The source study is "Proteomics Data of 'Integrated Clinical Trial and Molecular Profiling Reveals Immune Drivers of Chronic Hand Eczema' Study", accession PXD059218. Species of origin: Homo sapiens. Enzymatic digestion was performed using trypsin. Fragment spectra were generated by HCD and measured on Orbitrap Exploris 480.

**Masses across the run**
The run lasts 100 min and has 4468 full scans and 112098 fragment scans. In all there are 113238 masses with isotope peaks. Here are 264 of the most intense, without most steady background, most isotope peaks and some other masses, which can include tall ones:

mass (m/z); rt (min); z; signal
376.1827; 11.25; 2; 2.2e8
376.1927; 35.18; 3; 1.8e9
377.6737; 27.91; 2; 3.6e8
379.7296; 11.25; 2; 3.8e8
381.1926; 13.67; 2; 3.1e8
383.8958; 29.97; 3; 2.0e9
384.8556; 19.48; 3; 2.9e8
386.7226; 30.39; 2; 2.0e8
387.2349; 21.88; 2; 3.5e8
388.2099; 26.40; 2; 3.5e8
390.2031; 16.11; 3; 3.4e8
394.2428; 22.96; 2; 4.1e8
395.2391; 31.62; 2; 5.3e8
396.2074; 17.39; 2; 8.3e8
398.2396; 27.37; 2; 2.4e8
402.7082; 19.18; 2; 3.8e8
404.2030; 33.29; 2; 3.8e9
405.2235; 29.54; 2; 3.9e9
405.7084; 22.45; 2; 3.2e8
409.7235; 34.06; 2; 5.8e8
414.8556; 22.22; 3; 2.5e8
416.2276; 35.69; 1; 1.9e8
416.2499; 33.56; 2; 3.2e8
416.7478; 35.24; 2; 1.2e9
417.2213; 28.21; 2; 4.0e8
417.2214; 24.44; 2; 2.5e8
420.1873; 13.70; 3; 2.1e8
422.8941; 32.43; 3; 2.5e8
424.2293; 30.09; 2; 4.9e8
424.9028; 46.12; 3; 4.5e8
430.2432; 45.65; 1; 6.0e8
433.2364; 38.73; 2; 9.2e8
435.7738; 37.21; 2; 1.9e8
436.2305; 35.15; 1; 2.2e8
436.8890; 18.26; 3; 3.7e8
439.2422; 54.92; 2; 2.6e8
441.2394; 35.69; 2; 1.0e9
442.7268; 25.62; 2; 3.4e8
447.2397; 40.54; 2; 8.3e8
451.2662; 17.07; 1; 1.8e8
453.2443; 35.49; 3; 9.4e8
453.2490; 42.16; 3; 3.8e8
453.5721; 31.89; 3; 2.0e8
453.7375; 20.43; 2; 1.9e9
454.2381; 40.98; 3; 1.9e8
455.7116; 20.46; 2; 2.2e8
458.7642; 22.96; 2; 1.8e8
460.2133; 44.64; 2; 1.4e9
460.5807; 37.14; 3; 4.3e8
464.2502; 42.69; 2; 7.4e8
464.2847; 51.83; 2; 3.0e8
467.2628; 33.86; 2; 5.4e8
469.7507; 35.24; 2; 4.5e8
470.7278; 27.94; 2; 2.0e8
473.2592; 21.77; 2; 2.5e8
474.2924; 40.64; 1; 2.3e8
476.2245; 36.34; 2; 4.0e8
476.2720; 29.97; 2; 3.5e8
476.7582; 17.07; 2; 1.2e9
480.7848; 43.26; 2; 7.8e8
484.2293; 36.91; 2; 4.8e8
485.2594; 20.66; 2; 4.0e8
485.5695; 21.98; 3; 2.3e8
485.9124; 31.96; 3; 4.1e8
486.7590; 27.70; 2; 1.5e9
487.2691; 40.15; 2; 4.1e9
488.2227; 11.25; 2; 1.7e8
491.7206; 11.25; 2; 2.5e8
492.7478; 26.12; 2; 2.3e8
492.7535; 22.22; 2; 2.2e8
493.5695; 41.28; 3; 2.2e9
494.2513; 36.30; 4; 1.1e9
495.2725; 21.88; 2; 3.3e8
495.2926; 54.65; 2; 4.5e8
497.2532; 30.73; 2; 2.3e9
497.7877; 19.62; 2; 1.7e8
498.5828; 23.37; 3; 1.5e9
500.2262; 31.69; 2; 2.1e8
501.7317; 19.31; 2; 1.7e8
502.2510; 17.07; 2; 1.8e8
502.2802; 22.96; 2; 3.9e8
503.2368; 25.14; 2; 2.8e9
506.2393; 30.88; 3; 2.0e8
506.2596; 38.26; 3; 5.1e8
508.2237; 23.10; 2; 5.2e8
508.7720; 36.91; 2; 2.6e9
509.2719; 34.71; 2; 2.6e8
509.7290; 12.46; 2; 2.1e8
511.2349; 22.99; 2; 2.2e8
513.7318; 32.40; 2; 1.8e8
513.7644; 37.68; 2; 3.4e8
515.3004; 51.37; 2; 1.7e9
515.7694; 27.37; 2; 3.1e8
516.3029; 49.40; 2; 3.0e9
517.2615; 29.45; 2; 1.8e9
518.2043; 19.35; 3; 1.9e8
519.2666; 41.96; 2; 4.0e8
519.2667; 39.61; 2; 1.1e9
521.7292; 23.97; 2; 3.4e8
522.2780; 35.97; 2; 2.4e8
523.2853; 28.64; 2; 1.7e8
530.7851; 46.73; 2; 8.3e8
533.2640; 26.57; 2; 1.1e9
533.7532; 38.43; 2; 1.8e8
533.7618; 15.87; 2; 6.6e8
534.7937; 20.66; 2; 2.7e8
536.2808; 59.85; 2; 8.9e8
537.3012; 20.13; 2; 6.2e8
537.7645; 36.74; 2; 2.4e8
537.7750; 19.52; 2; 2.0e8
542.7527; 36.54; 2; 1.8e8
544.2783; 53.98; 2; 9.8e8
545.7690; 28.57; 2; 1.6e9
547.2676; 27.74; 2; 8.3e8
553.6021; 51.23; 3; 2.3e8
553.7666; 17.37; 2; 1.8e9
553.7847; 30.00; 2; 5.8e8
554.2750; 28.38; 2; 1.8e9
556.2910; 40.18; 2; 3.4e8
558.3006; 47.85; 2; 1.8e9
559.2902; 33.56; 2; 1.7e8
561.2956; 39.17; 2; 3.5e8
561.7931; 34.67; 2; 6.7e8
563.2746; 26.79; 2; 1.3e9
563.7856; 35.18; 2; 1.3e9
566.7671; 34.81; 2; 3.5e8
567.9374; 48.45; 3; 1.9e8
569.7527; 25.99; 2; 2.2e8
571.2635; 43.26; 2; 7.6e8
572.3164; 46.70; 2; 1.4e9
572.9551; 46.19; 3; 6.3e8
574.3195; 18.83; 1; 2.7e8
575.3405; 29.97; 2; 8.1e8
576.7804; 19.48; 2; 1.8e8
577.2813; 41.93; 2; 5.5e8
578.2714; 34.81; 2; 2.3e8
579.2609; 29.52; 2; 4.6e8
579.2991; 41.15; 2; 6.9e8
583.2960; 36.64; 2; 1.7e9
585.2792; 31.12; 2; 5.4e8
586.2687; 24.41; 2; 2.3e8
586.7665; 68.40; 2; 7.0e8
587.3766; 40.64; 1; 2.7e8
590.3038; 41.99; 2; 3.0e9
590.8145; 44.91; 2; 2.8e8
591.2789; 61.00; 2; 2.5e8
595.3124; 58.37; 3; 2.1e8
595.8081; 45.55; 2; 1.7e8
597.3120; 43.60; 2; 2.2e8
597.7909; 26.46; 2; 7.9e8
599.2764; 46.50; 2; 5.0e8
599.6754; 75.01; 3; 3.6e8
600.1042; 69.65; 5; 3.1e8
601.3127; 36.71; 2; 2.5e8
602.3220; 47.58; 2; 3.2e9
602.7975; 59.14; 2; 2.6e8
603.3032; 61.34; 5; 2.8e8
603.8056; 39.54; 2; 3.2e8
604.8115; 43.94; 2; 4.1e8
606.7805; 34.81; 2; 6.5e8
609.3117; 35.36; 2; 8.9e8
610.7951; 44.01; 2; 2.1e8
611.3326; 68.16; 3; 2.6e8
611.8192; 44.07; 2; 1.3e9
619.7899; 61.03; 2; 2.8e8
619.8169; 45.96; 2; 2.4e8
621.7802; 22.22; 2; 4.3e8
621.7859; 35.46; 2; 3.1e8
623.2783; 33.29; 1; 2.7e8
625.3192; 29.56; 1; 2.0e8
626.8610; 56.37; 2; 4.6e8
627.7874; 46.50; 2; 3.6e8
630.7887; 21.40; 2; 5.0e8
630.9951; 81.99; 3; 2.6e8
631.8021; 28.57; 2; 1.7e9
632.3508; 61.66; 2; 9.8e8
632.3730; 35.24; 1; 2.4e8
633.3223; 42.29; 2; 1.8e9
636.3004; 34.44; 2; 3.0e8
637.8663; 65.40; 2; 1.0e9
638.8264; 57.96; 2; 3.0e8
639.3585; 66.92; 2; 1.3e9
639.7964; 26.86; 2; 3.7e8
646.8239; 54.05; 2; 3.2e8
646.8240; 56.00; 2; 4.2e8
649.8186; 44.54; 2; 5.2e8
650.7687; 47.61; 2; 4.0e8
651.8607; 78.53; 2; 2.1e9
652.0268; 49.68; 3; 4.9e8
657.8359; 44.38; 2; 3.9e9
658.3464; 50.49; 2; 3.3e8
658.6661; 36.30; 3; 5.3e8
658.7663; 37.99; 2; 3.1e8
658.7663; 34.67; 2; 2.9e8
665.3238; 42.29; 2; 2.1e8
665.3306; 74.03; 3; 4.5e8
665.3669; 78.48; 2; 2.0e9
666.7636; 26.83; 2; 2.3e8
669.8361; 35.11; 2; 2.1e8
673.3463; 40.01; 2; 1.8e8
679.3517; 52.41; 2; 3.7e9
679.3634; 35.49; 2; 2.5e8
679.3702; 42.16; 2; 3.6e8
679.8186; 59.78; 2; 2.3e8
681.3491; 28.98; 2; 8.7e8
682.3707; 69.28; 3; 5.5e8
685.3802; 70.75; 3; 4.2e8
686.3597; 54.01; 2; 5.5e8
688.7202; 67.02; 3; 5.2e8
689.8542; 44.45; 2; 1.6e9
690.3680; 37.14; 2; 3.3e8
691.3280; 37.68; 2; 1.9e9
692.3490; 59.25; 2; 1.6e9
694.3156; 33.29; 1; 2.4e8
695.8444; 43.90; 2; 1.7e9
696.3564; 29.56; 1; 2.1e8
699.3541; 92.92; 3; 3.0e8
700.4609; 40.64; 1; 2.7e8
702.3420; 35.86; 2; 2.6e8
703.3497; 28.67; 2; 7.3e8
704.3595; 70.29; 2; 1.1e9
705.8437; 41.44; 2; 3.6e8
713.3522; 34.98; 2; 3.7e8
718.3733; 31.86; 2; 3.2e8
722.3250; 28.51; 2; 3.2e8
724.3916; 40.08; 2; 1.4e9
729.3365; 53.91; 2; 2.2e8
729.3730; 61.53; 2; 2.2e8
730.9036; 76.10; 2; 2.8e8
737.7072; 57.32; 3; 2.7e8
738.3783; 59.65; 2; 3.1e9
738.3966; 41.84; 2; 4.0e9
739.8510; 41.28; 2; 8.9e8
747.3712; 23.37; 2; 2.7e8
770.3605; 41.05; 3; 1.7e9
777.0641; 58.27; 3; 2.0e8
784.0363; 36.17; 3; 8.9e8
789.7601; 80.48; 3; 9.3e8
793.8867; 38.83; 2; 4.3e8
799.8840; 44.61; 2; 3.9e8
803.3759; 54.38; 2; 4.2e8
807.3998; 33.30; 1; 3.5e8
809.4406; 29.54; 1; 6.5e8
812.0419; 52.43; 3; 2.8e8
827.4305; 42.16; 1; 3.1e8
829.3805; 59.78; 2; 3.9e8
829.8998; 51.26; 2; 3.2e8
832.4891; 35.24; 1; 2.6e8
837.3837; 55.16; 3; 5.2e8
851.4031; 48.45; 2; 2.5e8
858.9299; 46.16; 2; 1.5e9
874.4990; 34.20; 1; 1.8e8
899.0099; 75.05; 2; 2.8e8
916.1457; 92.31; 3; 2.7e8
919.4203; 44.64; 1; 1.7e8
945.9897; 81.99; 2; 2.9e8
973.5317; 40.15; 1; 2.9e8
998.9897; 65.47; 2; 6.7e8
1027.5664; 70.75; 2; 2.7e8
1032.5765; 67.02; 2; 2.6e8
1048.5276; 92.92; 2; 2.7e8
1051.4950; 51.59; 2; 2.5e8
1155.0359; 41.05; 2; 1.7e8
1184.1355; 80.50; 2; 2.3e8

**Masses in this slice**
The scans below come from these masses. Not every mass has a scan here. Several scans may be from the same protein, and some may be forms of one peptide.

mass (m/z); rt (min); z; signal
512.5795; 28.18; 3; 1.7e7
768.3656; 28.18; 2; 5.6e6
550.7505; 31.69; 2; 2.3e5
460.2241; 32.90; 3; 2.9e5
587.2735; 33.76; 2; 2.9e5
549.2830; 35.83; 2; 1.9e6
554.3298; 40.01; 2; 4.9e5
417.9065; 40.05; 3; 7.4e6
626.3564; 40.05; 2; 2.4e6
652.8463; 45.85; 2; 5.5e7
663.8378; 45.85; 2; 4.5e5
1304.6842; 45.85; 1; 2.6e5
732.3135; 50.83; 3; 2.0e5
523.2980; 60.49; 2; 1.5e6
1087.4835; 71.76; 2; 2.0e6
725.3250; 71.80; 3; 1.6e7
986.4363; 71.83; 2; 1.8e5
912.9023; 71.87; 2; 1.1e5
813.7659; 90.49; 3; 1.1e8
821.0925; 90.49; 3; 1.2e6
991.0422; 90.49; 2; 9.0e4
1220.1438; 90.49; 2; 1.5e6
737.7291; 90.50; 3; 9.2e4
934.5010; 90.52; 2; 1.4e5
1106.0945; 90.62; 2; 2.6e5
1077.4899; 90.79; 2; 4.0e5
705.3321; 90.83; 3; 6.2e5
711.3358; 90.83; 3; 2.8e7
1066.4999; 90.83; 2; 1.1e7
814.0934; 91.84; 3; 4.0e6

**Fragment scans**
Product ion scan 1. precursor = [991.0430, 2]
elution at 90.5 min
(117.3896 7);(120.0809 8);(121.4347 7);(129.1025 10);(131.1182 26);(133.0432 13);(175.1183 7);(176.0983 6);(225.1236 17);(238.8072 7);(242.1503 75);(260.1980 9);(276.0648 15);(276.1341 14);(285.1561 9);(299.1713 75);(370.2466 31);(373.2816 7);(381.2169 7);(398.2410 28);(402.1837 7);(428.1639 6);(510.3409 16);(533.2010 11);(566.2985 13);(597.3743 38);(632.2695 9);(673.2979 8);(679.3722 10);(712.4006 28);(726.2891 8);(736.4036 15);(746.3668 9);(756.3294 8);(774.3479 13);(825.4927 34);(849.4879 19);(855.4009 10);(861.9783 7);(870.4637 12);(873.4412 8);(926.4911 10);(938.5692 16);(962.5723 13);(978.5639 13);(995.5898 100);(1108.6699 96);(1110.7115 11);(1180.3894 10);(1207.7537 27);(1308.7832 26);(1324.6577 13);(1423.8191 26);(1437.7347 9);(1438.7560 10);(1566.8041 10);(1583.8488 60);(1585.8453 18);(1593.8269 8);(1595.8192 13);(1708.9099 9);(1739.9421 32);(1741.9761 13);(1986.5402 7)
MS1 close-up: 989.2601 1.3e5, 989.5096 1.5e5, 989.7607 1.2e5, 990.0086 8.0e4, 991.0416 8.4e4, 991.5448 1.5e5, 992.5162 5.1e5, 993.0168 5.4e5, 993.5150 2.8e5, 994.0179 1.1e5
Match: LQGVC(cam)DTVLGLLDSHLIK 0.99
Ions assigned:
ion	m/z
y2	260.1980
y3	373.2816
y4	510.3409
y5	597.3743
y6	712.4006
y7	825.4927
y8	938.5692
y9	995.5898
y10	1108.6699
y11	1207.7537
y12	1308.7832
y13	1423.8191
y14	1583.8488
y16	1739.9421
b2	242.1503
b3	299.1713
b4	398.2410
b6	673.2979
b7	774.3479
y1-H2O	129.1025
y9-NH3	978.5639
b2-NH3	225.1236
b4-NH3	381.2169
b7-H2O	756.3294
b8-H2O	855.4009
a4	370.2466
int. C(cam)D	276.0648
int. QGV	285.1561
C(cam) immonium	133.0432

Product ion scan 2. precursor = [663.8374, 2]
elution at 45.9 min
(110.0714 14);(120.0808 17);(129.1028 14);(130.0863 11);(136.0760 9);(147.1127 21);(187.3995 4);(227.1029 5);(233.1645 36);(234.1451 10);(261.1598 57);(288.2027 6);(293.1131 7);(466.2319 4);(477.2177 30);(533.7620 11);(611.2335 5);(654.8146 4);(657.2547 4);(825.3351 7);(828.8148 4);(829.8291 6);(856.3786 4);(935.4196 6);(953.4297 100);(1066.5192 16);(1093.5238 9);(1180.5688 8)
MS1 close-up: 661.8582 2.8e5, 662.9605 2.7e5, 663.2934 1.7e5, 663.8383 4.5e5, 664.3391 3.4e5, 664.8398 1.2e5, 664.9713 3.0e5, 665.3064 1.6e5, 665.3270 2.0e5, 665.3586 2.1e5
Match: FLIPNASQAESK with a sodium ion in place of a proton (+21.982 Da); the site is not settled 0.40
Ions assigned:
ion	m/z
y1	147.1127
y2	234.1451
y8	856.3786
y9	953.4297
y9++	477.2177
y10	1066.5192
y10++	533.7620
b2	261.1598
b10	1093.5238
b11	1180.5688
y1-H2O	129.1028
y1-NH3	130.0863
y9-H2O	935.4196
a2	233.1645
F immonium	120.0808

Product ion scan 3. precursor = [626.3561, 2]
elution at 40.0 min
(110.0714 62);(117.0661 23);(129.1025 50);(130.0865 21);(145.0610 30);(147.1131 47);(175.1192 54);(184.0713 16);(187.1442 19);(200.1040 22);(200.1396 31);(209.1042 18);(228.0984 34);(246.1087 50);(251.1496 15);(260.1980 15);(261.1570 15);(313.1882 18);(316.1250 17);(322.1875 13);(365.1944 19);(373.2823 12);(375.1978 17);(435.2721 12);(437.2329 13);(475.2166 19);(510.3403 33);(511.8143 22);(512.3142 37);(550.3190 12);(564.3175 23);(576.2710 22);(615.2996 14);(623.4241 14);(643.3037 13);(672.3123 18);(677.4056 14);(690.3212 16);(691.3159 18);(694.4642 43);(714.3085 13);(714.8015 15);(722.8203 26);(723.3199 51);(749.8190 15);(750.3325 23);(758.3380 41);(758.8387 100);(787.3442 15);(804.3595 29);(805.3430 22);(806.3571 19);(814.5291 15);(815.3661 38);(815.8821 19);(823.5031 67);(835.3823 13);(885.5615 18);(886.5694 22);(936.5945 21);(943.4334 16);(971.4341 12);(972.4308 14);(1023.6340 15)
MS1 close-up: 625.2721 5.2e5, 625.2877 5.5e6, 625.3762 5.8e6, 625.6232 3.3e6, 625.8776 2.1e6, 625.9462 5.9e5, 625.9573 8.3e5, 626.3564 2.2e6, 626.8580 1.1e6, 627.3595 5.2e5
Match: GSGNLEAIHIIK 0.99
Ions assigned:
ion	m/z
y1	147.1131
y2	260.1980
y3	373.2823
y4	510.3403
y5	623.4241
y6	694.4642
y7	823.5031
y8	936.5945
b2	145.0610
b4	316.1250
y1-H2O	129.1025
y1-NH3	130.0865
b3-H2O	184.0713
a2	117.0661
int. AIH	322.1875
int. AIHI	435.2721
H immonium	110.0714

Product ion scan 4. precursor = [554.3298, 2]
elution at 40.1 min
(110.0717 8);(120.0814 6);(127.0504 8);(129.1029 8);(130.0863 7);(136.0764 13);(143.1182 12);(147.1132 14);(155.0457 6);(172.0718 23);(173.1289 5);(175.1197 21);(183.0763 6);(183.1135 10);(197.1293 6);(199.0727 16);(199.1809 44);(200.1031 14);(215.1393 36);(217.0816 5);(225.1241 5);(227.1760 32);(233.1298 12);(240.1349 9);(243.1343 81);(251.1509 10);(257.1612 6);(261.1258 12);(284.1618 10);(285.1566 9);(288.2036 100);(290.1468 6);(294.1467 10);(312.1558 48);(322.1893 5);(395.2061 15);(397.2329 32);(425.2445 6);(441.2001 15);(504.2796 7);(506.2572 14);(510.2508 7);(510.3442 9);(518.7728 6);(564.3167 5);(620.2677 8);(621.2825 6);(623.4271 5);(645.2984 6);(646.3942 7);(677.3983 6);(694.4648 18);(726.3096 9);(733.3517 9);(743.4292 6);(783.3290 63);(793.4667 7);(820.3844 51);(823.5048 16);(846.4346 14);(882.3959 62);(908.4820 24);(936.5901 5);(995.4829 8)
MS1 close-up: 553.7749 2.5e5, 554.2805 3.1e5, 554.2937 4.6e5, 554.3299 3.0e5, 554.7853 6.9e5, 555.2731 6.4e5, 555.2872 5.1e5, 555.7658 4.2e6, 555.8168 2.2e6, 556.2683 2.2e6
Compared with scan 3, this peptide measures about 144.05 Da lighter. Shared peaks include scan 3's y1, y4, y5, y6, y7 and y8. Moved by the same mass: scan 3's b4 to 172.0718 (b2 here).
Match: GNLEAIHIIK 0.90
Ions assigned:
ion	m/z
y1	147.1132
y4	510.3442
y5	623.4271
y6	694.4648
y7	823.5048
y8	936.5901
b2	172.0718
b3	285.1566
y1-H2O	129.1029
y1-NH3	130.0863
b2-NH3	155.0457
a3	257.1612
H immonium	110.0717

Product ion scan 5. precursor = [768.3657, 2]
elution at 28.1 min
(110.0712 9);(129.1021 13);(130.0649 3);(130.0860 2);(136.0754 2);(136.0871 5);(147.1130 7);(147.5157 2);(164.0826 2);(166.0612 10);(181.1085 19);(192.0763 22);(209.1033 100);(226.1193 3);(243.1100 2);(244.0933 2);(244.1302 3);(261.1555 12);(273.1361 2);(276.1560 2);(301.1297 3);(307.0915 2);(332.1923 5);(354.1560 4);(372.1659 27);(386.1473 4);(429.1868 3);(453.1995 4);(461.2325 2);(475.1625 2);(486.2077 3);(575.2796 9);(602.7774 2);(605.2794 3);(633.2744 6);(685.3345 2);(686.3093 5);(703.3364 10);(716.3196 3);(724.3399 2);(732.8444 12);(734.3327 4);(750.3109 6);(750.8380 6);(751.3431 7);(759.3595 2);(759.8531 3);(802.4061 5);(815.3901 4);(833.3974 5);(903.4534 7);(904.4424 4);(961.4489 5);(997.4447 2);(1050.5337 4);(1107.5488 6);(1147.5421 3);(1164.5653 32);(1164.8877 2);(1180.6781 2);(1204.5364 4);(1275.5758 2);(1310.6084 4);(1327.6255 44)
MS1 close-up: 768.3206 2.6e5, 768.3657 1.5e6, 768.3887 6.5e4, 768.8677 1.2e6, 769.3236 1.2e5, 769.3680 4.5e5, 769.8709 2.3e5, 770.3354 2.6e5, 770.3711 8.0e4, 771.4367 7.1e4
Match: AHYGGFTVQNEANK 0.99
Ions assigned:
ion	m/z
y1	147.1130
y2	261.1555
y3	332.1923
y4	461.2325
y5	575.2796
y6	703.3364
y7	802.4061
y8	903.4534
y9	1050.5337
y10	1107.5488
y11	1164.5653
y12	1327.6255
y13++	732.8444
b2	209.1033
b3	372.1659
b4	429.1868
b5	486.2077
b6	633.2744
b7	734.3327
b8	833.3974
b9	961.4489
b11	1204.5364
b11++	602.7774
b12	1275.5758
y1-H2O	129.1021
y1-NH3	130.0860
y2-NH3	244.1302
y6-H2O	685.3345
y6-NH3	686.3093
y11-NH3	1147.5421
y12-NH3	1310.6084
y13-NH3++	724.3399
b3-H2O	354.1560
b7-H2O	716.3196
b8-H2O	815.3901
a2	181.1085
a6	605.2794
precursor-H2O++	759.3595
precursor-NH3++	759.8531
int. QN	243.1100
int. NE	244.0933
int. HY-CO	273.1361
int. HY	301.1297
H immonium	110.0712
Y immonium	136.0754

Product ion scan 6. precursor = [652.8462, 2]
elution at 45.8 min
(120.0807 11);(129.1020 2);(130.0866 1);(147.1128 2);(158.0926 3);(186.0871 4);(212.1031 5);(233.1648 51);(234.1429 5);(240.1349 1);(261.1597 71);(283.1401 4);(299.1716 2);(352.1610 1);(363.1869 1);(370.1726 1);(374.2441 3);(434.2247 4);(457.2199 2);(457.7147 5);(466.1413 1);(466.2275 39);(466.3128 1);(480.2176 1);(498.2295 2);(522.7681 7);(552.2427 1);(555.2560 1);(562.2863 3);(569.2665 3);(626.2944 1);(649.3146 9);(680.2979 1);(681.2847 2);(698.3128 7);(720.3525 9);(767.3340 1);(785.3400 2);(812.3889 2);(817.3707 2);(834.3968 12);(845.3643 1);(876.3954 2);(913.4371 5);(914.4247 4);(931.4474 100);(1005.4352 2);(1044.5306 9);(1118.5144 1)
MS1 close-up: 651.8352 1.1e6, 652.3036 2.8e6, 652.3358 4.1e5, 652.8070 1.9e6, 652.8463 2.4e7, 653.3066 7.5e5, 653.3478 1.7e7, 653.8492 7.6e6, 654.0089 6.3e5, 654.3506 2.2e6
Match: FLIPNASQAESK 0.99
Ions assigned:
ion	m/z
y1	147.1128
y2	234.1429
y3	363.1869
y4	434.2247
y5	562.2863
y6	649.3146
y7	720.3525
y8	834.3968
y9	931.4474
y9++	466.2275
y10	1044.5306
y10++	522.7681
b2	261.1597
b3	374.2441
y1-H2O	129.1020
y1-NH3	130.0866
y8-NH3	817.3707
y9-H2O	913.4371
y9-NH3	914.4247
y9-H2O++	457.2199
y9-NH3++	457.7147
a2	233.1648
int. NA-CO	158.0926
int. NA	186.0871
int. PN	212.1031
int. PNA	283.1401
int. PNAS	370.1726
int. PNASQ	498.2295
int. PNASQA	569.2665
F immonium	120.0807

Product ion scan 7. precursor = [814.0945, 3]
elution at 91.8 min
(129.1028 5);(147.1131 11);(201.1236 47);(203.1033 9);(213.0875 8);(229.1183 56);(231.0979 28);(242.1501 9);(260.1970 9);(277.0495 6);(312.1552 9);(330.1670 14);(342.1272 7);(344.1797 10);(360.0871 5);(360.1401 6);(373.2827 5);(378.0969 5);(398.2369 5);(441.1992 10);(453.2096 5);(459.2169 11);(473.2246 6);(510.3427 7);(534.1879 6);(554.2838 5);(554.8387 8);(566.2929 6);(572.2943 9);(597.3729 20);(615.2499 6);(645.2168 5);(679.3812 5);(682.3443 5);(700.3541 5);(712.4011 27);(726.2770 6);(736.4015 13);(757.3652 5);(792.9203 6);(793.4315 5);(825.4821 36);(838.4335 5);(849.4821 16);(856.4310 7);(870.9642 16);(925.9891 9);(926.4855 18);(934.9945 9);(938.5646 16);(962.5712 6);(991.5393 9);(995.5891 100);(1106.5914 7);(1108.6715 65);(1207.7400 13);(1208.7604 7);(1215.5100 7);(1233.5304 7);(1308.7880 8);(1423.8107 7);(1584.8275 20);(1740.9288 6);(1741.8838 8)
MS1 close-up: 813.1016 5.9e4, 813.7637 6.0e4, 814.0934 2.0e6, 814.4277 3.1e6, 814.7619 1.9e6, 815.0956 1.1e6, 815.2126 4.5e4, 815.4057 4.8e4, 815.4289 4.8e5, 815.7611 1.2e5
Match: not identified

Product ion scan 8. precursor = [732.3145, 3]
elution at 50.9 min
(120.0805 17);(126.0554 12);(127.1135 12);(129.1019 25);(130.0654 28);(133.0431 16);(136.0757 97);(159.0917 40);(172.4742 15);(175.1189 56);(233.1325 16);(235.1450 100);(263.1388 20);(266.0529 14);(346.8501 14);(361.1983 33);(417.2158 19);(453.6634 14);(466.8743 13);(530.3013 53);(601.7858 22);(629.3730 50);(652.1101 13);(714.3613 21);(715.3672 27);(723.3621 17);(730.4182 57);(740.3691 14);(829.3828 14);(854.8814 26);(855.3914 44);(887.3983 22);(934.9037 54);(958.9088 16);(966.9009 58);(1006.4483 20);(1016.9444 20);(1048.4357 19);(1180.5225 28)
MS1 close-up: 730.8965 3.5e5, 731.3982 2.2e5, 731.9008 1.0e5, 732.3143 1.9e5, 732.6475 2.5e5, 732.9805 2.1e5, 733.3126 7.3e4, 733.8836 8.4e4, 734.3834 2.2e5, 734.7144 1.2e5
Match: VYC(cam)DM(ox)NTENGGWTVIQNR + a sodium ion in place of a proton (+21.982 Da) (site open) 0.30 / VYC(cam)DMNTENGGW(ox)TVIQNR and a sodium ion in place of a proton (+21.982 Da), position not fixed by the fragments 0.10
Positional isomers that this scan does not fully resolve.
Ions assigned, assuming the first:
ion	m/z
y1	175.1189
y3	417.2158
y4	530.3013
y5	629.3730
y6	730.4182
y14++	829.3828
y16++	966.9009
y17++	1048.4357
b2	263.1388
y16-CH4SO++	934.9037
a2	235.1450
C(cam) immonium	133.0431
Y immonium	136.0757
W immonium	159.0917

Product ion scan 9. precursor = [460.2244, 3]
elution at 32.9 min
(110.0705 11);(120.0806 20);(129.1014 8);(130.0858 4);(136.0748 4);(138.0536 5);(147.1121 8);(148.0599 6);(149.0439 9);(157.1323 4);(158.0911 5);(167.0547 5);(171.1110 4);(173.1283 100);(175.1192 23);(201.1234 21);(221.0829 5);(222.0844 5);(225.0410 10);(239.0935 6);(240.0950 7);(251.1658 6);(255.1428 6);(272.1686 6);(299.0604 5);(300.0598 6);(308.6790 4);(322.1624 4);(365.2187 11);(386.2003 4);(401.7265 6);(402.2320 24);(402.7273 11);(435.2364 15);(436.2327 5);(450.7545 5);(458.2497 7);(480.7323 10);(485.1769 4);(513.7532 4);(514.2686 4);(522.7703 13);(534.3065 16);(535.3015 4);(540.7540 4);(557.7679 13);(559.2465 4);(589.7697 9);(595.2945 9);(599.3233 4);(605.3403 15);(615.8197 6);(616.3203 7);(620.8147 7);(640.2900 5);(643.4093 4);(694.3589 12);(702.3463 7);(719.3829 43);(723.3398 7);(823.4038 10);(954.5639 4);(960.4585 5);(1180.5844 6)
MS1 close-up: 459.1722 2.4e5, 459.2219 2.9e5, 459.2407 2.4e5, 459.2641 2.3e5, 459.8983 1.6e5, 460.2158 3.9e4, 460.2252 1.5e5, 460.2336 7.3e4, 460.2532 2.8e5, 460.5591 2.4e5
Match: TVAM(ox)HEVFLC(cam)R 0.99
Ions assigned:
ion	m/z
y1	175.1192
y4	595.2945
y5	694.3589
y6	823.4038
y7	960.4585
y7++	480.7323
y9++	589.7697
b2	201.1234
b9++	522.7703
y1-NH3	158.0911
y9-CH4SO++	557.7679
b9-H2O++	513.7532
a2	173.1283
int. AM(ox)HE	485.1769
H immonium	110.0705
F immonium	120.0806

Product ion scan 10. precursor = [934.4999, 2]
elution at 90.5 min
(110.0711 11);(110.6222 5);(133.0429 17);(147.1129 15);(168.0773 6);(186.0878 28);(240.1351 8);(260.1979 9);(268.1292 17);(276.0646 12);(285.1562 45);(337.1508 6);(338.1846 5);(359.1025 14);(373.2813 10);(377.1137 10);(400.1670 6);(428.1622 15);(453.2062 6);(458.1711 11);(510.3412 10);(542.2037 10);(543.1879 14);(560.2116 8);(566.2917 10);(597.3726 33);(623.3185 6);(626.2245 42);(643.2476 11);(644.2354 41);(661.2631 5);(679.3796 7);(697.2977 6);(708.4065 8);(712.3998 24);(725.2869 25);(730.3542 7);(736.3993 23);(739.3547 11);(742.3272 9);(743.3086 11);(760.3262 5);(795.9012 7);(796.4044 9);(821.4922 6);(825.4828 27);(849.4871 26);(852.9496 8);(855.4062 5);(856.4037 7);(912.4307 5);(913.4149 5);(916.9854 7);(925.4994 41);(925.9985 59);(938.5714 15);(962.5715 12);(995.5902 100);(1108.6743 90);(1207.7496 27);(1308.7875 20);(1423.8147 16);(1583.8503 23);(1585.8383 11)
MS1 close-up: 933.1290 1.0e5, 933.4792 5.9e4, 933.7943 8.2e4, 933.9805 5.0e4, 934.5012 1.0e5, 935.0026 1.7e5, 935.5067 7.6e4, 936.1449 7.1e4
Compared with scan 1, the neutral mass is about 113.09 Da lighter. Shared peaks include scan 1's y7, y8, y9, y10, y11, y12, y13 and y14. Moved by the same mass: scan 1's b3 to 186.0878 (b2 here), b4 to 285.1562 (b3 here), b6 to 560.2116 (b5 here), b7 to 661.2631 (b6 here).
Match: QGVC(cam)DTVLGLLDSHLIK 0.99
Ions assigned:
ion	m/z
y1	147.1129
y2	260.1979
y3	373.2813
y4	510.3412
y5	597.3726
y6	712.3998
y7	825.4828
y8	938.5714
y9	995.5902
y10	1108.6743
y11	1207.7496
y12	1308.7875
y13	1423.8147
y14	1583.8503
b2	186.0878
b3	285.1562
b5	560.2116
b6	661.2631
b7	760.3262
b2-H2O	168.0773
b3-NH3	268.1292
b4-NH3	428.1622
b5-H2O	542.2037
b5-NH3	543.1879
b6-H2O	643.2476
b6-NH3	644.2354
b7-H2O	742.3272
b7-NH3	743.3086
b8-H2O	855.4062
b9-H2O	912.4307
b9-NH3	913.4149
b14-H2O++	739.3547
b15-H2O++	795.9012
precursor-H2O++	925.4994
int. C(cam)D	276.0646
int. SHL	338.1846
int. C(cam)DT-H2O	359.1025
int. C(cam)DT	377.1137
H immonium	110.0711
C(cam) immonium	133.0429
b15-H2O++ isotope	796.4044
precursor-H2O++ isotope	925.9985

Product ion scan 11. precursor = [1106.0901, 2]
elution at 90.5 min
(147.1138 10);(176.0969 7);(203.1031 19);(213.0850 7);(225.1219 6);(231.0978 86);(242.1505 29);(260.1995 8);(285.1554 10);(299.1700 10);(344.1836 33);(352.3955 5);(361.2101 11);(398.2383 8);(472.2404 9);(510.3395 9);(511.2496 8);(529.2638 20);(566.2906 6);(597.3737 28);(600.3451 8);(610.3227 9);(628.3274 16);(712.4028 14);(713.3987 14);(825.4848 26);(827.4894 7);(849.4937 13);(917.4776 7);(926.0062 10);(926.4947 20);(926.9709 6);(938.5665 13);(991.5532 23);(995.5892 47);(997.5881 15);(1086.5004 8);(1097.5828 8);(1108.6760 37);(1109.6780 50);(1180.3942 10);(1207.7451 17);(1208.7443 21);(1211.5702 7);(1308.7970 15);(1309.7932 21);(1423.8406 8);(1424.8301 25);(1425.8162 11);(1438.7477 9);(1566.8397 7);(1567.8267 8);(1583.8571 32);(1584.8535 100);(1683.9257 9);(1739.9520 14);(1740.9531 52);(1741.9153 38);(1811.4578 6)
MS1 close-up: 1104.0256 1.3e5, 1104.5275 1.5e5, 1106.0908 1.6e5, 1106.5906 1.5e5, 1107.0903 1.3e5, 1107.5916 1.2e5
Against scan 1, this peptide measures about 230.09 Da heavier. The peaks in common include that scan's y8, y9, y10, y11, y12, y13, y14 and y16. Moved by the same mass: that scan's b2 to 472.2404 (b4 here), b3 to 529.2638 (b5 here), b4 to 628.3274 (b6 here).
Match: TELQGVC(cam)DTVLGLLDSHLIK 0.99
Ions assigned:
ion	m/z
y1	147.1138
y2	260.1995
y4	510.3395
y5	597.3737
y6	712.4028
y7	825.4848
y8	938.5665
y9	995.5892
y10	1108.6760
y11	1207.7451
y12	1308.7970
y13	1423.8406
y14	1583.8571
y16	1739.9520
b2	231.0978
b3	344.1836
b4	472.2404
b5	529.2638
b6	628.3274
y14-NH3	1566.8397
y17-NH3++	926.0062
b2-H2O	213.0850
b5-H2O	511.2496
b6-H2O	610.3227
a2	203.1031
precursor-NH3++	1097.5828
int. LQ	242.1505
int. QGV	285.1554
int. LQG	299.1700
int. LQGV	398.2383
y10 isotope	1109.6780
y11 isotope	1208.7443
y12 isotope	1309.7932

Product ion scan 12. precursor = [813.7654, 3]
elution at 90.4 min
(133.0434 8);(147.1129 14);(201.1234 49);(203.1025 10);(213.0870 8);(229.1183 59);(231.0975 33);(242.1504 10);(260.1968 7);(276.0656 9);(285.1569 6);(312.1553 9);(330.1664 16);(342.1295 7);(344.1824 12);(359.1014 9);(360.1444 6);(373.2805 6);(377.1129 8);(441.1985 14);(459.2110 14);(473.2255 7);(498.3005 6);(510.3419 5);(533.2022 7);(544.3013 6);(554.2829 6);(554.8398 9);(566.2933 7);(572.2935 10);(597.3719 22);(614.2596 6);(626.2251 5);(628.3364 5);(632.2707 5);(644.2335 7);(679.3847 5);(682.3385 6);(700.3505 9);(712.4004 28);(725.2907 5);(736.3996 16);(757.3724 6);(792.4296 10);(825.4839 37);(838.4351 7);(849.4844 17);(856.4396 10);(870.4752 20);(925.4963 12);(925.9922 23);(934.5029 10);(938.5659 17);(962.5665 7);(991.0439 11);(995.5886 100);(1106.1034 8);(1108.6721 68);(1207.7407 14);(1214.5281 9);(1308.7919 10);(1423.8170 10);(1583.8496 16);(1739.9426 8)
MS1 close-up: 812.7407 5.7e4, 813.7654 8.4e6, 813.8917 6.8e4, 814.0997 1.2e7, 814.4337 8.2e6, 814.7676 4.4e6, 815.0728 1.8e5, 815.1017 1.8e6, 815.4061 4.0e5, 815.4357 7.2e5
Compared with scan 11, this peptide measures about 228.11 Da heavier. Shared peaks include scan 11's y8, y9, y10, y11, y12, y13, y14 and y16. Shifted by that mass: that scan's b2 to 459.2110 (b4 here), b3 to 572.2935 (b5 here), b4 to 700.3505 (b6 here), b5 to 757.3724 (b7 here), b6 to 856.4396 (b8 here).
Match: VETELQGVC(cam)DTVLGLLDSHLIK 0.99
Ions assigned:
ion	m/z
y1	147.1129
y2	260.1968
y3	373.2805
y4	510.3419
y5	597.3719
y6	712.4004
y7	825.4839
y8	938.5659
y9	995.5886
y9++	498.3005
y10	1108.6721
y10++	554.8398
y11	1207.7407
y12	1308.7919
y13	1423.8170
y14	1583.8496
y14++	792.4296
y16	1739.9426
y16++	870.4752
y17++	934.5029
y18++	991.0439
b2	229.1183
b3	330.1664
b4	459.2110
b5	572.2935
b6	700.3505
b7	757.3724
b8	856.4396
y17-H2O++	925.4963
y17-NH3++	925.9922
b3-H2O	312.1553
b4-H2O	441.1985
b5-H2O	554.2829
b6-H2O	682.3385
b8-H2O	838.4351
b11-H2O	1214.5281
a2	201.1234
a5	544.3013
int. ET-CO	203.1025
int. ET-H2O	213.0870
int. ET	231.0975
int. LQ	242.1504
int. C(cam)D	276.0656
int. QGV	285.1569
int. TEL	344.1824
int. C(cam)DT-H2O	359.1014
int. C(cam)DT	377.1129
int. ETEL	473.2255
C(cam) immonium	133.0434

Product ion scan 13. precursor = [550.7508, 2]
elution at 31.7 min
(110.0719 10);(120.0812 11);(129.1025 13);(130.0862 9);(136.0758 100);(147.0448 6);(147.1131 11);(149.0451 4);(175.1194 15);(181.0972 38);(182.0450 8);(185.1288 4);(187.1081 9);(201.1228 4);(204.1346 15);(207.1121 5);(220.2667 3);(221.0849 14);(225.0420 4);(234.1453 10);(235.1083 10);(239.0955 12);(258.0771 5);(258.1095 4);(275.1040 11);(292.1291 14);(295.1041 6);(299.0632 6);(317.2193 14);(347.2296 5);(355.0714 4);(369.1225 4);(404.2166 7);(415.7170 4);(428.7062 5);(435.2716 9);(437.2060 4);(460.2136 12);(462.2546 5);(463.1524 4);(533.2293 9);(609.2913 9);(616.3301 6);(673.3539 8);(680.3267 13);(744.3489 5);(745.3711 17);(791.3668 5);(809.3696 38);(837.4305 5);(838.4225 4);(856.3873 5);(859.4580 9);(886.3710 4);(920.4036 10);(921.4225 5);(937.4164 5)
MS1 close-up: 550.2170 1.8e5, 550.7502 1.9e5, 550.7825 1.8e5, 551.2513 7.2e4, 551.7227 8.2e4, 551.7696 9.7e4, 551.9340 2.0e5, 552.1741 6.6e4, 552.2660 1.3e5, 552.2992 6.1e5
Match: YQEAM(ox)DISK 0.99
Ions assigned:
ion	m/z
y1	147.1131
y2	234.1453
y3	347.2296
y4	462.2546
y5	609.2913
y6	680.3267
y7	809.3696
y8	937.4164
b2	292.1291
y1-H2O	129.1025
y1-NH3	130.0862
y6-CH4SO	616.3301
y7-CH4SO	745.3711
y7-H2O	791.3668
y8-NH3	920.4036
y8-H2O++	460.2136
b2-NH3	275.1040
int. IS	201.1228
int. QE	258.1095
int. EAM(ox)D	463.1524
Y immonium	136.0758

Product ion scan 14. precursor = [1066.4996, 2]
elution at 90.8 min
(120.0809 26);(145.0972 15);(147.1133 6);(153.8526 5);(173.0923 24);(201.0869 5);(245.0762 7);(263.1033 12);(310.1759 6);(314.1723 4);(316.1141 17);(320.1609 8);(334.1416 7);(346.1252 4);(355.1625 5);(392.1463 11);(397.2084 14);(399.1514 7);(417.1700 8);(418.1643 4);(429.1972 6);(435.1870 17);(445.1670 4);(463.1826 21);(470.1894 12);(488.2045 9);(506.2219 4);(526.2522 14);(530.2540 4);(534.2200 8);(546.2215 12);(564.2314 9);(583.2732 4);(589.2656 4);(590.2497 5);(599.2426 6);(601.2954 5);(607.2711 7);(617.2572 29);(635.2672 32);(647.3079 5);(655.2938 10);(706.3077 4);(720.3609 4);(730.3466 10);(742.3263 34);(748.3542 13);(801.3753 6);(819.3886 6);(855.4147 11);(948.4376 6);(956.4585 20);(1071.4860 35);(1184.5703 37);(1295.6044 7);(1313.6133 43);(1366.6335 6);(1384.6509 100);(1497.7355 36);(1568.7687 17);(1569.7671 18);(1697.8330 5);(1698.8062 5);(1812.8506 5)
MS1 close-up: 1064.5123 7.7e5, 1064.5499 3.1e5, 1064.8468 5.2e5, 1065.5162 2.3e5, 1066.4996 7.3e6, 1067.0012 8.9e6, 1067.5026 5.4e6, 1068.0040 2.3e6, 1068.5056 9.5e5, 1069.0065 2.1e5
Match: TAFDEAIAELDTLSEESYK 0.99
Ions assigned:
ion	m/z
y1	147.1133
y2	310.1759
y3	397.2084
y4	526.2522
y5	655.2938
y6	742.3263
y7	855.4147
y8	956.4585
y9	1071.4860
y10	1184.5703
y11	1313.6133
y12	1384.6509
y13	1497.7355
y14	1568.7687
y16	1812.8506
b2	173.0923
b3	320.1609
b4	435.1870
b5	564.2314
b6	635.2672
b7	748.3542
b8	819.3886
b9	948.4376
y11-H2O	1295.6044
y12-H2O	1366.6335
b5-H2O	546.2215
b6-H2O	617.2572
b7-H2O	730.3466
b8-H2O	801.3753
a2	145.0972
a6	607.2711
a7	720.3609
int. EA	201.0869
int. DE	245.0762
int. FD	263.1033
int. EAI	314.1723
int. DEA	316.1141
int. AFD	334.1416
int. SEE	346.1252
int. FDE	392.1463
int. DEAI	429.1972
int. AFDE	463.1826
F immonium	120.0809
y14 isotope	1569.7671

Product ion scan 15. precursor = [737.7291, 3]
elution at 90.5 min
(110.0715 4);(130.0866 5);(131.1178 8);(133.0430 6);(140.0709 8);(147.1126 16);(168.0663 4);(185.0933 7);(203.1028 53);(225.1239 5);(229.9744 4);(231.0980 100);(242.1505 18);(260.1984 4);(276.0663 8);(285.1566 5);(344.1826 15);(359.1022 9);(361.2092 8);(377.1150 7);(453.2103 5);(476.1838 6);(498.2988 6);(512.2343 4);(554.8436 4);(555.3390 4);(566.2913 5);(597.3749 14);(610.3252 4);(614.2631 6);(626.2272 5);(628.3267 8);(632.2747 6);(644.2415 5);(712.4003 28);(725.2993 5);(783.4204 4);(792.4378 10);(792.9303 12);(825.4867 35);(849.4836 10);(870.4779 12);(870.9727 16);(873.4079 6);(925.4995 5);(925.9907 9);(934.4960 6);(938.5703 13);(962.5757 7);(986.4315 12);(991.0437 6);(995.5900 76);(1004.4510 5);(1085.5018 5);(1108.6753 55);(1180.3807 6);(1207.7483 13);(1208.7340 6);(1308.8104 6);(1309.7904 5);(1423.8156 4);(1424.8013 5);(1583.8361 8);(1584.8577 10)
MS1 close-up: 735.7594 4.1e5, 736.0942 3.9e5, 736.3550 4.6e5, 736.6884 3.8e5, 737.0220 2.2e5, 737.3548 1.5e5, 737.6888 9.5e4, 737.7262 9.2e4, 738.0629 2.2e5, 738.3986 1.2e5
Same neutral mass as scan 11, in a different charge state and at about the same time. Shared peaks include that scan's y7, y8, y9, y10, y11, y12, y13 and y14.
Match: TELQGVC(cam)DTVLGLLDSHLIK 0.99
Ions assigned:
ion	m/z
y1	147.1126
y2	260.1984
y5	597.3749
y6	712.4003
y7	825.4867
y8	938.5703
y9	995.5900
y9++	498.2988
y10	1108.6753
y10++	554.8436
y11	1207.7483
y12	1308.8104
y13	1423.8156
y14	1583.8361
y14++	792.4378
y16++	870.4779
y17++	934.4960
y18++	991.0437
b2	231.0980
b3	344.1826
b6	628.3267
b9	1004.4510
y1-NH3	130.0866
y14-H2O++	783.4204
y17-H2O++	925.4995
y17-NH3++	925.9907
b5-NH3	512.2343
b6-H2O	610.3252
b9-H2O	986.4315
b10-H2O	1085.5018
a2	203.1028
int. LQ	242.1505
int. C(cam)D	276.0663
int. QGV	285.1566
int. C(cam)DT-H2O	359.1022
int. C(cam)DT	377.1150
int. LDSH	453.2103
int. VC(cam)DT	476.1838
H immonium	110.0715
C(cam) immonium	133.0430
y16++ isotope	870.9727

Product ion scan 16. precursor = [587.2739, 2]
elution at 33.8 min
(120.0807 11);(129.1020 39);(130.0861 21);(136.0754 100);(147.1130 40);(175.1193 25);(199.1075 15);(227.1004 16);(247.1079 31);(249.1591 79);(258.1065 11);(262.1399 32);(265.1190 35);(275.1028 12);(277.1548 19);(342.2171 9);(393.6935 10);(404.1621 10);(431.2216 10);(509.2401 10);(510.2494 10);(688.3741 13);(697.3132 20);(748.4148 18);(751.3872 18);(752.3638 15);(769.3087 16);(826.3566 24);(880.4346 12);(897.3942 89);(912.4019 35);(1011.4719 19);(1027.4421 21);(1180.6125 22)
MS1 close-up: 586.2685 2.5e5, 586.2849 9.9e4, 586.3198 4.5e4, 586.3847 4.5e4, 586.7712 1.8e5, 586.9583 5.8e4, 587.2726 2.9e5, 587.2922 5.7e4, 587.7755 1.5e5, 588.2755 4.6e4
Match: YLAEVAAGDDK with a sodium ion in place of a proton (+21.982 Da) (unlocalised) 0.90
Ions assigned:
ion	m/z
y1	147.1130
y2	262.1399
y7	697.3132
y8	826.3566
y9	897.3942
b2	277.1548
b9	912.4019
b10	1027.4421
y1-H2O	129.1020
y1-NH3	130.0861
a2	249.1591
Y immonium	136.0754

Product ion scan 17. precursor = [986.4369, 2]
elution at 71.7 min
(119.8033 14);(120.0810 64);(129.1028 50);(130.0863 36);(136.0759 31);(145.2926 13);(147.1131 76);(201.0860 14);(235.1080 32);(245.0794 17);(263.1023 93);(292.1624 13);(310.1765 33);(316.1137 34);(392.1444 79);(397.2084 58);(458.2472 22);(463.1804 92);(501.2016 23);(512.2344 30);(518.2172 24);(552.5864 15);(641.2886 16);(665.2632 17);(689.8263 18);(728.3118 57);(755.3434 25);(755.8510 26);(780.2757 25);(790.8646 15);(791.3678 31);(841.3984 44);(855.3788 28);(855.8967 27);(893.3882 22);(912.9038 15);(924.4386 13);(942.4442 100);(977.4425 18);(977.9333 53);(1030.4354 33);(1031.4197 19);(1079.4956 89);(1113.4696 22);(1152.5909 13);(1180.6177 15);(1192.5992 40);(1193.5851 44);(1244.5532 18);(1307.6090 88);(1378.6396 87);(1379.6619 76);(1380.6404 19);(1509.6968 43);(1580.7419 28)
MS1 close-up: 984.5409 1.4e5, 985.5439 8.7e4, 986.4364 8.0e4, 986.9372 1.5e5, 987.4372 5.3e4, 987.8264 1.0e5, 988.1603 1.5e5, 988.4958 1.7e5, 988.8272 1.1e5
Match: FDEAMADLHTLSEDSYK 0.99
Ions assigned:
ion	m/z
y1	147.1131
y2	310.1765
y3	397.2084
y4	512.2344
y5	641.2886
y6	728.3118
y7	841.3984
y8	942.4442
y9	1079.4956
y10	1192.5992
y11	1307.6090
y12	1378.6396
y12++	689.8263
y13	1509.6968
y13++	755.3434
y14	1580.7419
y14++	790.8646
y15++	855.3788
y16++	912.9038
b2	263.1023
b3	392.1444
b4	463.1804
b6	665.2632
b7	780.2757
b8	893.3882
b9	1030.4354
b11	1244.5532
y1-H2O	129.1028
y1-NH3	130.0863
y8-H2O	924.4386
b10-H2O	1113.4696
a2	235.1080
precursor-H2O++	977.4425
precursor-NH3++	977.9333
int. EA	201.0860
int. DE	245.0794
int. DEA	316.1137
F immonium	120.0810
Y immonium	136.0759
y13++ isotope	755.8510

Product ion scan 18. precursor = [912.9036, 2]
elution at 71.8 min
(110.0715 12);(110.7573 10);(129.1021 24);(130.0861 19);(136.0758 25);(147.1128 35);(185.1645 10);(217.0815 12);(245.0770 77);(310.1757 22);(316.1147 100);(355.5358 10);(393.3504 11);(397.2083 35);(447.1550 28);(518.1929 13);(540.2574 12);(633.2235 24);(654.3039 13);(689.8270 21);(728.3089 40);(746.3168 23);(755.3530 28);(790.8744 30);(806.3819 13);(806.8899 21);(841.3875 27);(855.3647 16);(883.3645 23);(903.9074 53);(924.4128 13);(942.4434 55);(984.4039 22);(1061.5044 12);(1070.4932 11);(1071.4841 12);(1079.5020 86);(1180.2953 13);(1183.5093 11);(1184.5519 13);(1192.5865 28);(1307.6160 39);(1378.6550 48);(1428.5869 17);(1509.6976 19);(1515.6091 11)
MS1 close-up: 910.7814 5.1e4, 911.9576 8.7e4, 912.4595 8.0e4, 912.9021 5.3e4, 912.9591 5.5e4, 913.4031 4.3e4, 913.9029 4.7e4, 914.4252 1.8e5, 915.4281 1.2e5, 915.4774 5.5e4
Relative to scan 17, the neutral mass is about 147.07 Da lighter. Recurring here: scan 17's y9, y10, y11, y12, y12++, y13, y13++ and y14++. Moved by the same mass: scan 17's b3 to 245.0770 (b2 here), b4 to 316.1147 (b3 here), b6 to 518.1929 (b5 here), b7 to 633.2235 (b6 here), b8 to 746.3168 (b7 here).
Match: DEAMADLHTLSEDSYK 0.99
Ions assigned:
ion	m/z
y1	147.1128
y2	310.1757
y3	397.2083
y6	728.3089
y7	841.3875
y8	942.4434
y9	1079.5020
y9++	540.2574
y10	1192.5865
y11	1307.6160
y11++	654.3039
y12	1378.6550
y12++	689.8270
y13	1509.6976
y13++	755.3530
y14++	790.8744
b2	245.0770
b3	316.1147
b4	447.1550
b5	518.1929
b6	633.2235
b7	746.3168
b8	883.3645
b9	984.4039
b13	1428.5869
b14	1515.6091
y1-H2O	129.1021
y1-NH3	130.0861
y9-H2O	1061.5044
a2	217.0815
a8	855.3647
precursor-H2O++	903.9074
H immonium	110.0715
Y immonium	136.0758

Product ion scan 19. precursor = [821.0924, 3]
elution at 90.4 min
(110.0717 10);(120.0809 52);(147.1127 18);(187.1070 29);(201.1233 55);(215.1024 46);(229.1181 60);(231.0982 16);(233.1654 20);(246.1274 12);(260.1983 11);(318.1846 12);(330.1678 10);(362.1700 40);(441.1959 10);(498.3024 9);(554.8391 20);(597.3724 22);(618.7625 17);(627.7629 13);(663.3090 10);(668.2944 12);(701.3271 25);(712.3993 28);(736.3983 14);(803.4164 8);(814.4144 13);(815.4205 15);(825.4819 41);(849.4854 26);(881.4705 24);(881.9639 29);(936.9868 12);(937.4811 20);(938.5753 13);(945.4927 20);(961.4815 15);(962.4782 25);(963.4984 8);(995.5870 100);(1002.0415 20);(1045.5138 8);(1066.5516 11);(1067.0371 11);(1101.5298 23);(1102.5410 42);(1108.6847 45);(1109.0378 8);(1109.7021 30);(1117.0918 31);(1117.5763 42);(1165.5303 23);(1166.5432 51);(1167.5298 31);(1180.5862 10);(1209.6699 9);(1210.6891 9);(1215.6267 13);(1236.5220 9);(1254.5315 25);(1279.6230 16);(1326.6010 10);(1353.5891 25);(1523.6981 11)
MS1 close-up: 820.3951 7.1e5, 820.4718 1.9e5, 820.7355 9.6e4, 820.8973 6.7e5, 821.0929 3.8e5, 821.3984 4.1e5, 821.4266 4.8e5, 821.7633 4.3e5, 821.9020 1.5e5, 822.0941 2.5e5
Relative to scan 12, this peptide measures about 21.98 Da heavier. Shared peaks include that scan's y5, y6, y7, y8, y9, y9++, y10 and y10++. Shifted by that mass, divided by the ion's charge: that scan's y14++ to 803.4164, y16++ to 881.4705, y17++ to 945.4927, y18++ to 1002.0415.
Match: VETELQGVC(cam)DTVLGLLDSHLIK with a sodium ion in place of a proton (+21.982 Da) (unlocalised) 0.90
Ions assigned:
ion	m/z
y1	147.1127
y2	260.1983
y5	597.3724
y6	712.3993
y7	825.4819
y8	938.5753
y9	995.5870
y9++	498.3024
y10	1108.6847
y10++	554.8391
y14++	803.4164
y16++	881.4705
y17++	945.4927
y18++	1002.0415
y19++	1066.5516
y20++	1117.0918
b2	229.1181
b3	330.1678
b11	1254.5315
b12	1353.5891
b14	1523.6981
b20++	1101.5298
y17-NH3++	936.9868
b4-H2O	441.1959
b11-H2O	1236.5220
a2	201.1233
precursor-NH3+++	815.4205
int. ET	231.0982
H immonium	110.0717
y17-NH3++ isotope	937.4811

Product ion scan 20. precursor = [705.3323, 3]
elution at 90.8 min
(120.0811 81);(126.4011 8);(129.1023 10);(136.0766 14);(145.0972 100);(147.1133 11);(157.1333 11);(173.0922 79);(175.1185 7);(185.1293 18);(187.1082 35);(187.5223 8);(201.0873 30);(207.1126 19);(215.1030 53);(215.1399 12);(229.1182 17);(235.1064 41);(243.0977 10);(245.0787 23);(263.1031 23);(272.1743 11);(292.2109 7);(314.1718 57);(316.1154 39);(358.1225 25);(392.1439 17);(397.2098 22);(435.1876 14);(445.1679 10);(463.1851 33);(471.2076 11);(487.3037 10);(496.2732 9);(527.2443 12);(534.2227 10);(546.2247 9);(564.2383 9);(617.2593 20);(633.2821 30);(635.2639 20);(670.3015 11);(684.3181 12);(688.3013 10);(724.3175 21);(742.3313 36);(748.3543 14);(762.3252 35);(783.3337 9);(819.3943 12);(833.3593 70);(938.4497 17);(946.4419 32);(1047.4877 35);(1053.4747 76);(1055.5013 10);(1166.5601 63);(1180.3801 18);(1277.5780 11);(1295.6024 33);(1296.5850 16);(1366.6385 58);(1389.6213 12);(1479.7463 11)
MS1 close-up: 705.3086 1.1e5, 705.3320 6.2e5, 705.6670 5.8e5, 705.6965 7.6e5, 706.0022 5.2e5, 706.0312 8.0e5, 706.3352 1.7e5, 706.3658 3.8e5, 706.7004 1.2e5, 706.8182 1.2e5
Relative to scan 14, the neutral mass is about 18.01 Da lighter. The peaks in common include that scan's b4, b5, b6, b7, b8, y1, y3 and y6. Moved by the same mass: that scan's y8 to 938.4497, y9 to 1053.4747, y10 to 1166.5601, y11 to 1295.6024, y12 to 1366.6385.
Match: TAFDEAIAELDT(-h2o)LSEESYK 0.80
Ions assigned:
ion	m/z
y1	147.1133
y3	397.2098
y6	742.3313
y8	938.4497
y9	1053.4747
y9++	527.2443
y10	1166.5601
y11	1295.6024
y12	1366.6385
y13	1479.7463
b2	173.0922
b4	435.1876
b5	564.2383
b6	635.2639
b7	748.3543
b8	819.3943
y1-H2O	129.1023
y6-H2O	724.3175
y11-H2O	1277.5780
b5-H2O	546.2247
b6-H2O	617.2593
a2	145.0972
int. AI-CO	157.1333
int. AI	185.1293
int. EA	201.0873
int. LD	229.1182
int. FD-CO	235.1064
int. DE	245.0787
int. FD	263.1031
int. EAI	314.1718
int. DEA	316.1154
int. FDE	392.1439
int. AFDE	463.1851
F immonium	120.0811
Y immonium	136.0766

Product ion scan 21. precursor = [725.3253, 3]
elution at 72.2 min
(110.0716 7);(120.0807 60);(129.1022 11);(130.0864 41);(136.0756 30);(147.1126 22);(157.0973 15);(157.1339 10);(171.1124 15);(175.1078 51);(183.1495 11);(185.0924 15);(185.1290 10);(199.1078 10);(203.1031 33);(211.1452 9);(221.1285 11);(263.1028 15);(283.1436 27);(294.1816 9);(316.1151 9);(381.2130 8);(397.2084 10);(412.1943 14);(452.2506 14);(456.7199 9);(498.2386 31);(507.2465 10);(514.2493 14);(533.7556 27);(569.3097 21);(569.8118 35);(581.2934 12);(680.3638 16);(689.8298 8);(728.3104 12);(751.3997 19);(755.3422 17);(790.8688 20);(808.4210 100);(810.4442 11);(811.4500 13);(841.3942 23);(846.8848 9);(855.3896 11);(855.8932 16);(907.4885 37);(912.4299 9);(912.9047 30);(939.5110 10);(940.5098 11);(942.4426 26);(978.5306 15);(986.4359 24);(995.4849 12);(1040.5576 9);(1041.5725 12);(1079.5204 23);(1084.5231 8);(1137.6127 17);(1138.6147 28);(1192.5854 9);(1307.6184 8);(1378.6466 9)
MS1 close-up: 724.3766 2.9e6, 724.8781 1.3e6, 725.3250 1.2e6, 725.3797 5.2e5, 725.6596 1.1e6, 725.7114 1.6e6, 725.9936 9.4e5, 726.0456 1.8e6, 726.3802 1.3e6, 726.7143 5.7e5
Compared with scan 17, this peptide measures about 202.09 Da heavier. The peaks in common include that scan's y10, y11, y12, y12++, y13++, y14++, y15++ and y16++.
Match: TTFDEAMADLHTLSEDSYK 0.99
Ions assigned:
ion	m/z
y1	147.1126
y3	397.2084
y3++	199.1078
y6	728.3104
y7	841.3942
y8	942.4426
y10	1192.5854
y11	1307.6184
y12	1378.6466
y12++	689.8298
y13++	755.3422
y14++	790.8688
y15++	855.3896
y16++	912.9047
y17++	986.4359
b2	203.1031
y1-H2O	129.1022
y1-NH3	130.0864
y7-H2O++	412.1943
b2-H2O	185.0924
a2	175.1078
int. FD	263.1028
int. DEA	316.1151
H immonium	110.0716
F immonium	120.0807
Y immonium	136.0756
y15++ isotope	855.8932

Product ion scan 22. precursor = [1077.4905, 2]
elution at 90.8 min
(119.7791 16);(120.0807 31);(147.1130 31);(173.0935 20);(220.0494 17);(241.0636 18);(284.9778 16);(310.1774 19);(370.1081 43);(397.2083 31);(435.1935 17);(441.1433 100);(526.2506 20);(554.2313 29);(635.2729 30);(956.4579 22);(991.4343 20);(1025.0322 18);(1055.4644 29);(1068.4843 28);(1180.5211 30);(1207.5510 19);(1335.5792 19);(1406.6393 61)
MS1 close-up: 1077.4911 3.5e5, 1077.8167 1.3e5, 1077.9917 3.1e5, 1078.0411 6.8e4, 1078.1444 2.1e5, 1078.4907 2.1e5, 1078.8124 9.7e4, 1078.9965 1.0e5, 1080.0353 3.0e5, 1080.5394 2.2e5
Against scan 14, the neutral mass is about 21.98 Da heavier. Shared peaks include that scan's b2, b4, b6, y1, y2, y3, y4 and y8. Shifted by that mass: that scan's y11 to 1335.5792, y12 to 1406.6393.
Match: TAFDEAIAELDTLSEESYK and a sodium ion in place of a proton (+21.982 Da), position not fixed by the fragments 0.90
Ions assigned:
ion	m/z
y1	147.1130
y2	310.1774
y3	397.2083
y4	526.2506
y8	956.4579
y11	1335.5792
y12	1406.6393
y17++	991.4343
b2	173.0935
b4	435.1935
b6	635.2729
b11-H2O	1180.5211
precursor-H2O++	1068.4843
F immonium	120.0807

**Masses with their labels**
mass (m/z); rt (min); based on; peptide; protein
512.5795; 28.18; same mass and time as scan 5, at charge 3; AHYGGFTVQNEANK; FGB
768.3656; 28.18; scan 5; AHYGGFTVQNEANK; FGB
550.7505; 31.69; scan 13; YQEAM(ox)DISK; SFN
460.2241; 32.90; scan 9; TVAM(ox)HEVFLC(cam)R; SNX6
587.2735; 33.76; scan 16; YLAEVAAGDDK + a sodium ion in place of a proton (+21.982 Da) (site open); YWHAZ
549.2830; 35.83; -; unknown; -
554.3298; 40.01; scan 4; GNLEAIHIIK; CCT2
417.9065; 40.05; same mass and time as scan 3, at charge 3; GSGNLEAIHIIK; CCT2
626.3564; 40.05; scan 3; GSGNLEAIHIIK; CCT2
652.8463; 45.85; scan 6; FLIPNASQAESK; YWHAZ
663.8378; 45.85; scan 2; FLIPNASQAESK and a sodium ion in place of a proton (+21.982 Da), position not fixed by the fragments (only a guess); YWHAZ, if the peptide is right
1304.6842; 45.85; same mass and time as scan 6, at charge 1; FLIPNASQAESK; YWHAZ
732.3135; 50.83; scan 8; VYC(cam)DM(ox)NTENGGWTVIQNR and a sodium ion in place of a proton (+21.982 Da), position not fixed by the fragments (only a guess); FGB, if the peptide is right
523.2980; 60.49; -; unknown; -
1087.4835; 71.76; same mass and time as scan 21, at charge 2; TTFDEAMADLHTLSEDSYK; SFN
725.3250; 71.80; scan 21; TTFDEAMADLHTLSEDSYK; SFN
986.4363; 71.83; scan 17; FDEAMADLHTLSEDSYK; SFN
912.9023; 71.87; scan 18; DEAMADLHTLSEDSYK; SFN
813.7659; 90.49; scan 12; VETELQGVC(cam)DTVLGLLDSHLIK; SFN
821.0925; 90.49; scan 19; VETELQGVC(cam)DTVLGLLDSHLIK + a sodium ion in place of a proton (+21.982 Da) (site open); SFN
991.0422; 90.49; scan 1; LQGVC(cam)DTVLGLLDSHLIK; SFN
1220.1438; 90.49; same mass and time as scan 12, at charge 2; VETELQGVC(cam)DTVLGLLDSHLIK; SFN
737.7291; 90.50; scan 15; TELQGVC(cam)DTVLGLLDSHLIK; SFN
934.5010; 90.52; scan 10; QGVC(cam)DTVLGLLDSHLIK; SFN
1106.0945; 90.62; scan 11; TELQGVC(cam)DTVLGLLDSHLIK; SFN
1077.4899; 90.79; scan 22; TAFDEAIAELDTLSEESYK with a sodium ion in place of a proton (+21.982 Da); the site is not settled; YWHAZ
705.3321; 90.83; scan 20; TAFDEAIAELDT(-h2o)LSEESYK (uncertain); YWHAZ, if the peptide is right
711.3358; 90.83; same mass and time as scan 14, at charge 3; TAFDEAIAELDTLSEESYK; YWHAZ
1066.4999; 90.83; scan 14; TAFDEAIAELDTLSEESYK; YWHAZ
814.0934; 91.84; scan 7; unknown; -

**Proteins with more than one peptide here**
- Scans 1, 10, 11, 12, 13, 15, 17, 18, 19 and 21: 8 peptides of 14-3-3 protein sigma (SFN, P31947). These scans cover residues 88-109, 151-159 and 196-214 of its 248 residues.
- Scans 3 and 4: 2 peptides of T-complex protein 1 subunit beta (CCT2, P78371). These scans cover residues 192-203 of its 535 residues.
- Scans 6, 14, 16 and 22: 3 peptides of 14-3-3 protein zeta/delta (YWHAZ, P63104). These scans cover residues 104-115, 128-138 and 194-212 of its 245 residues. Scans 2 and 20 may belong here too.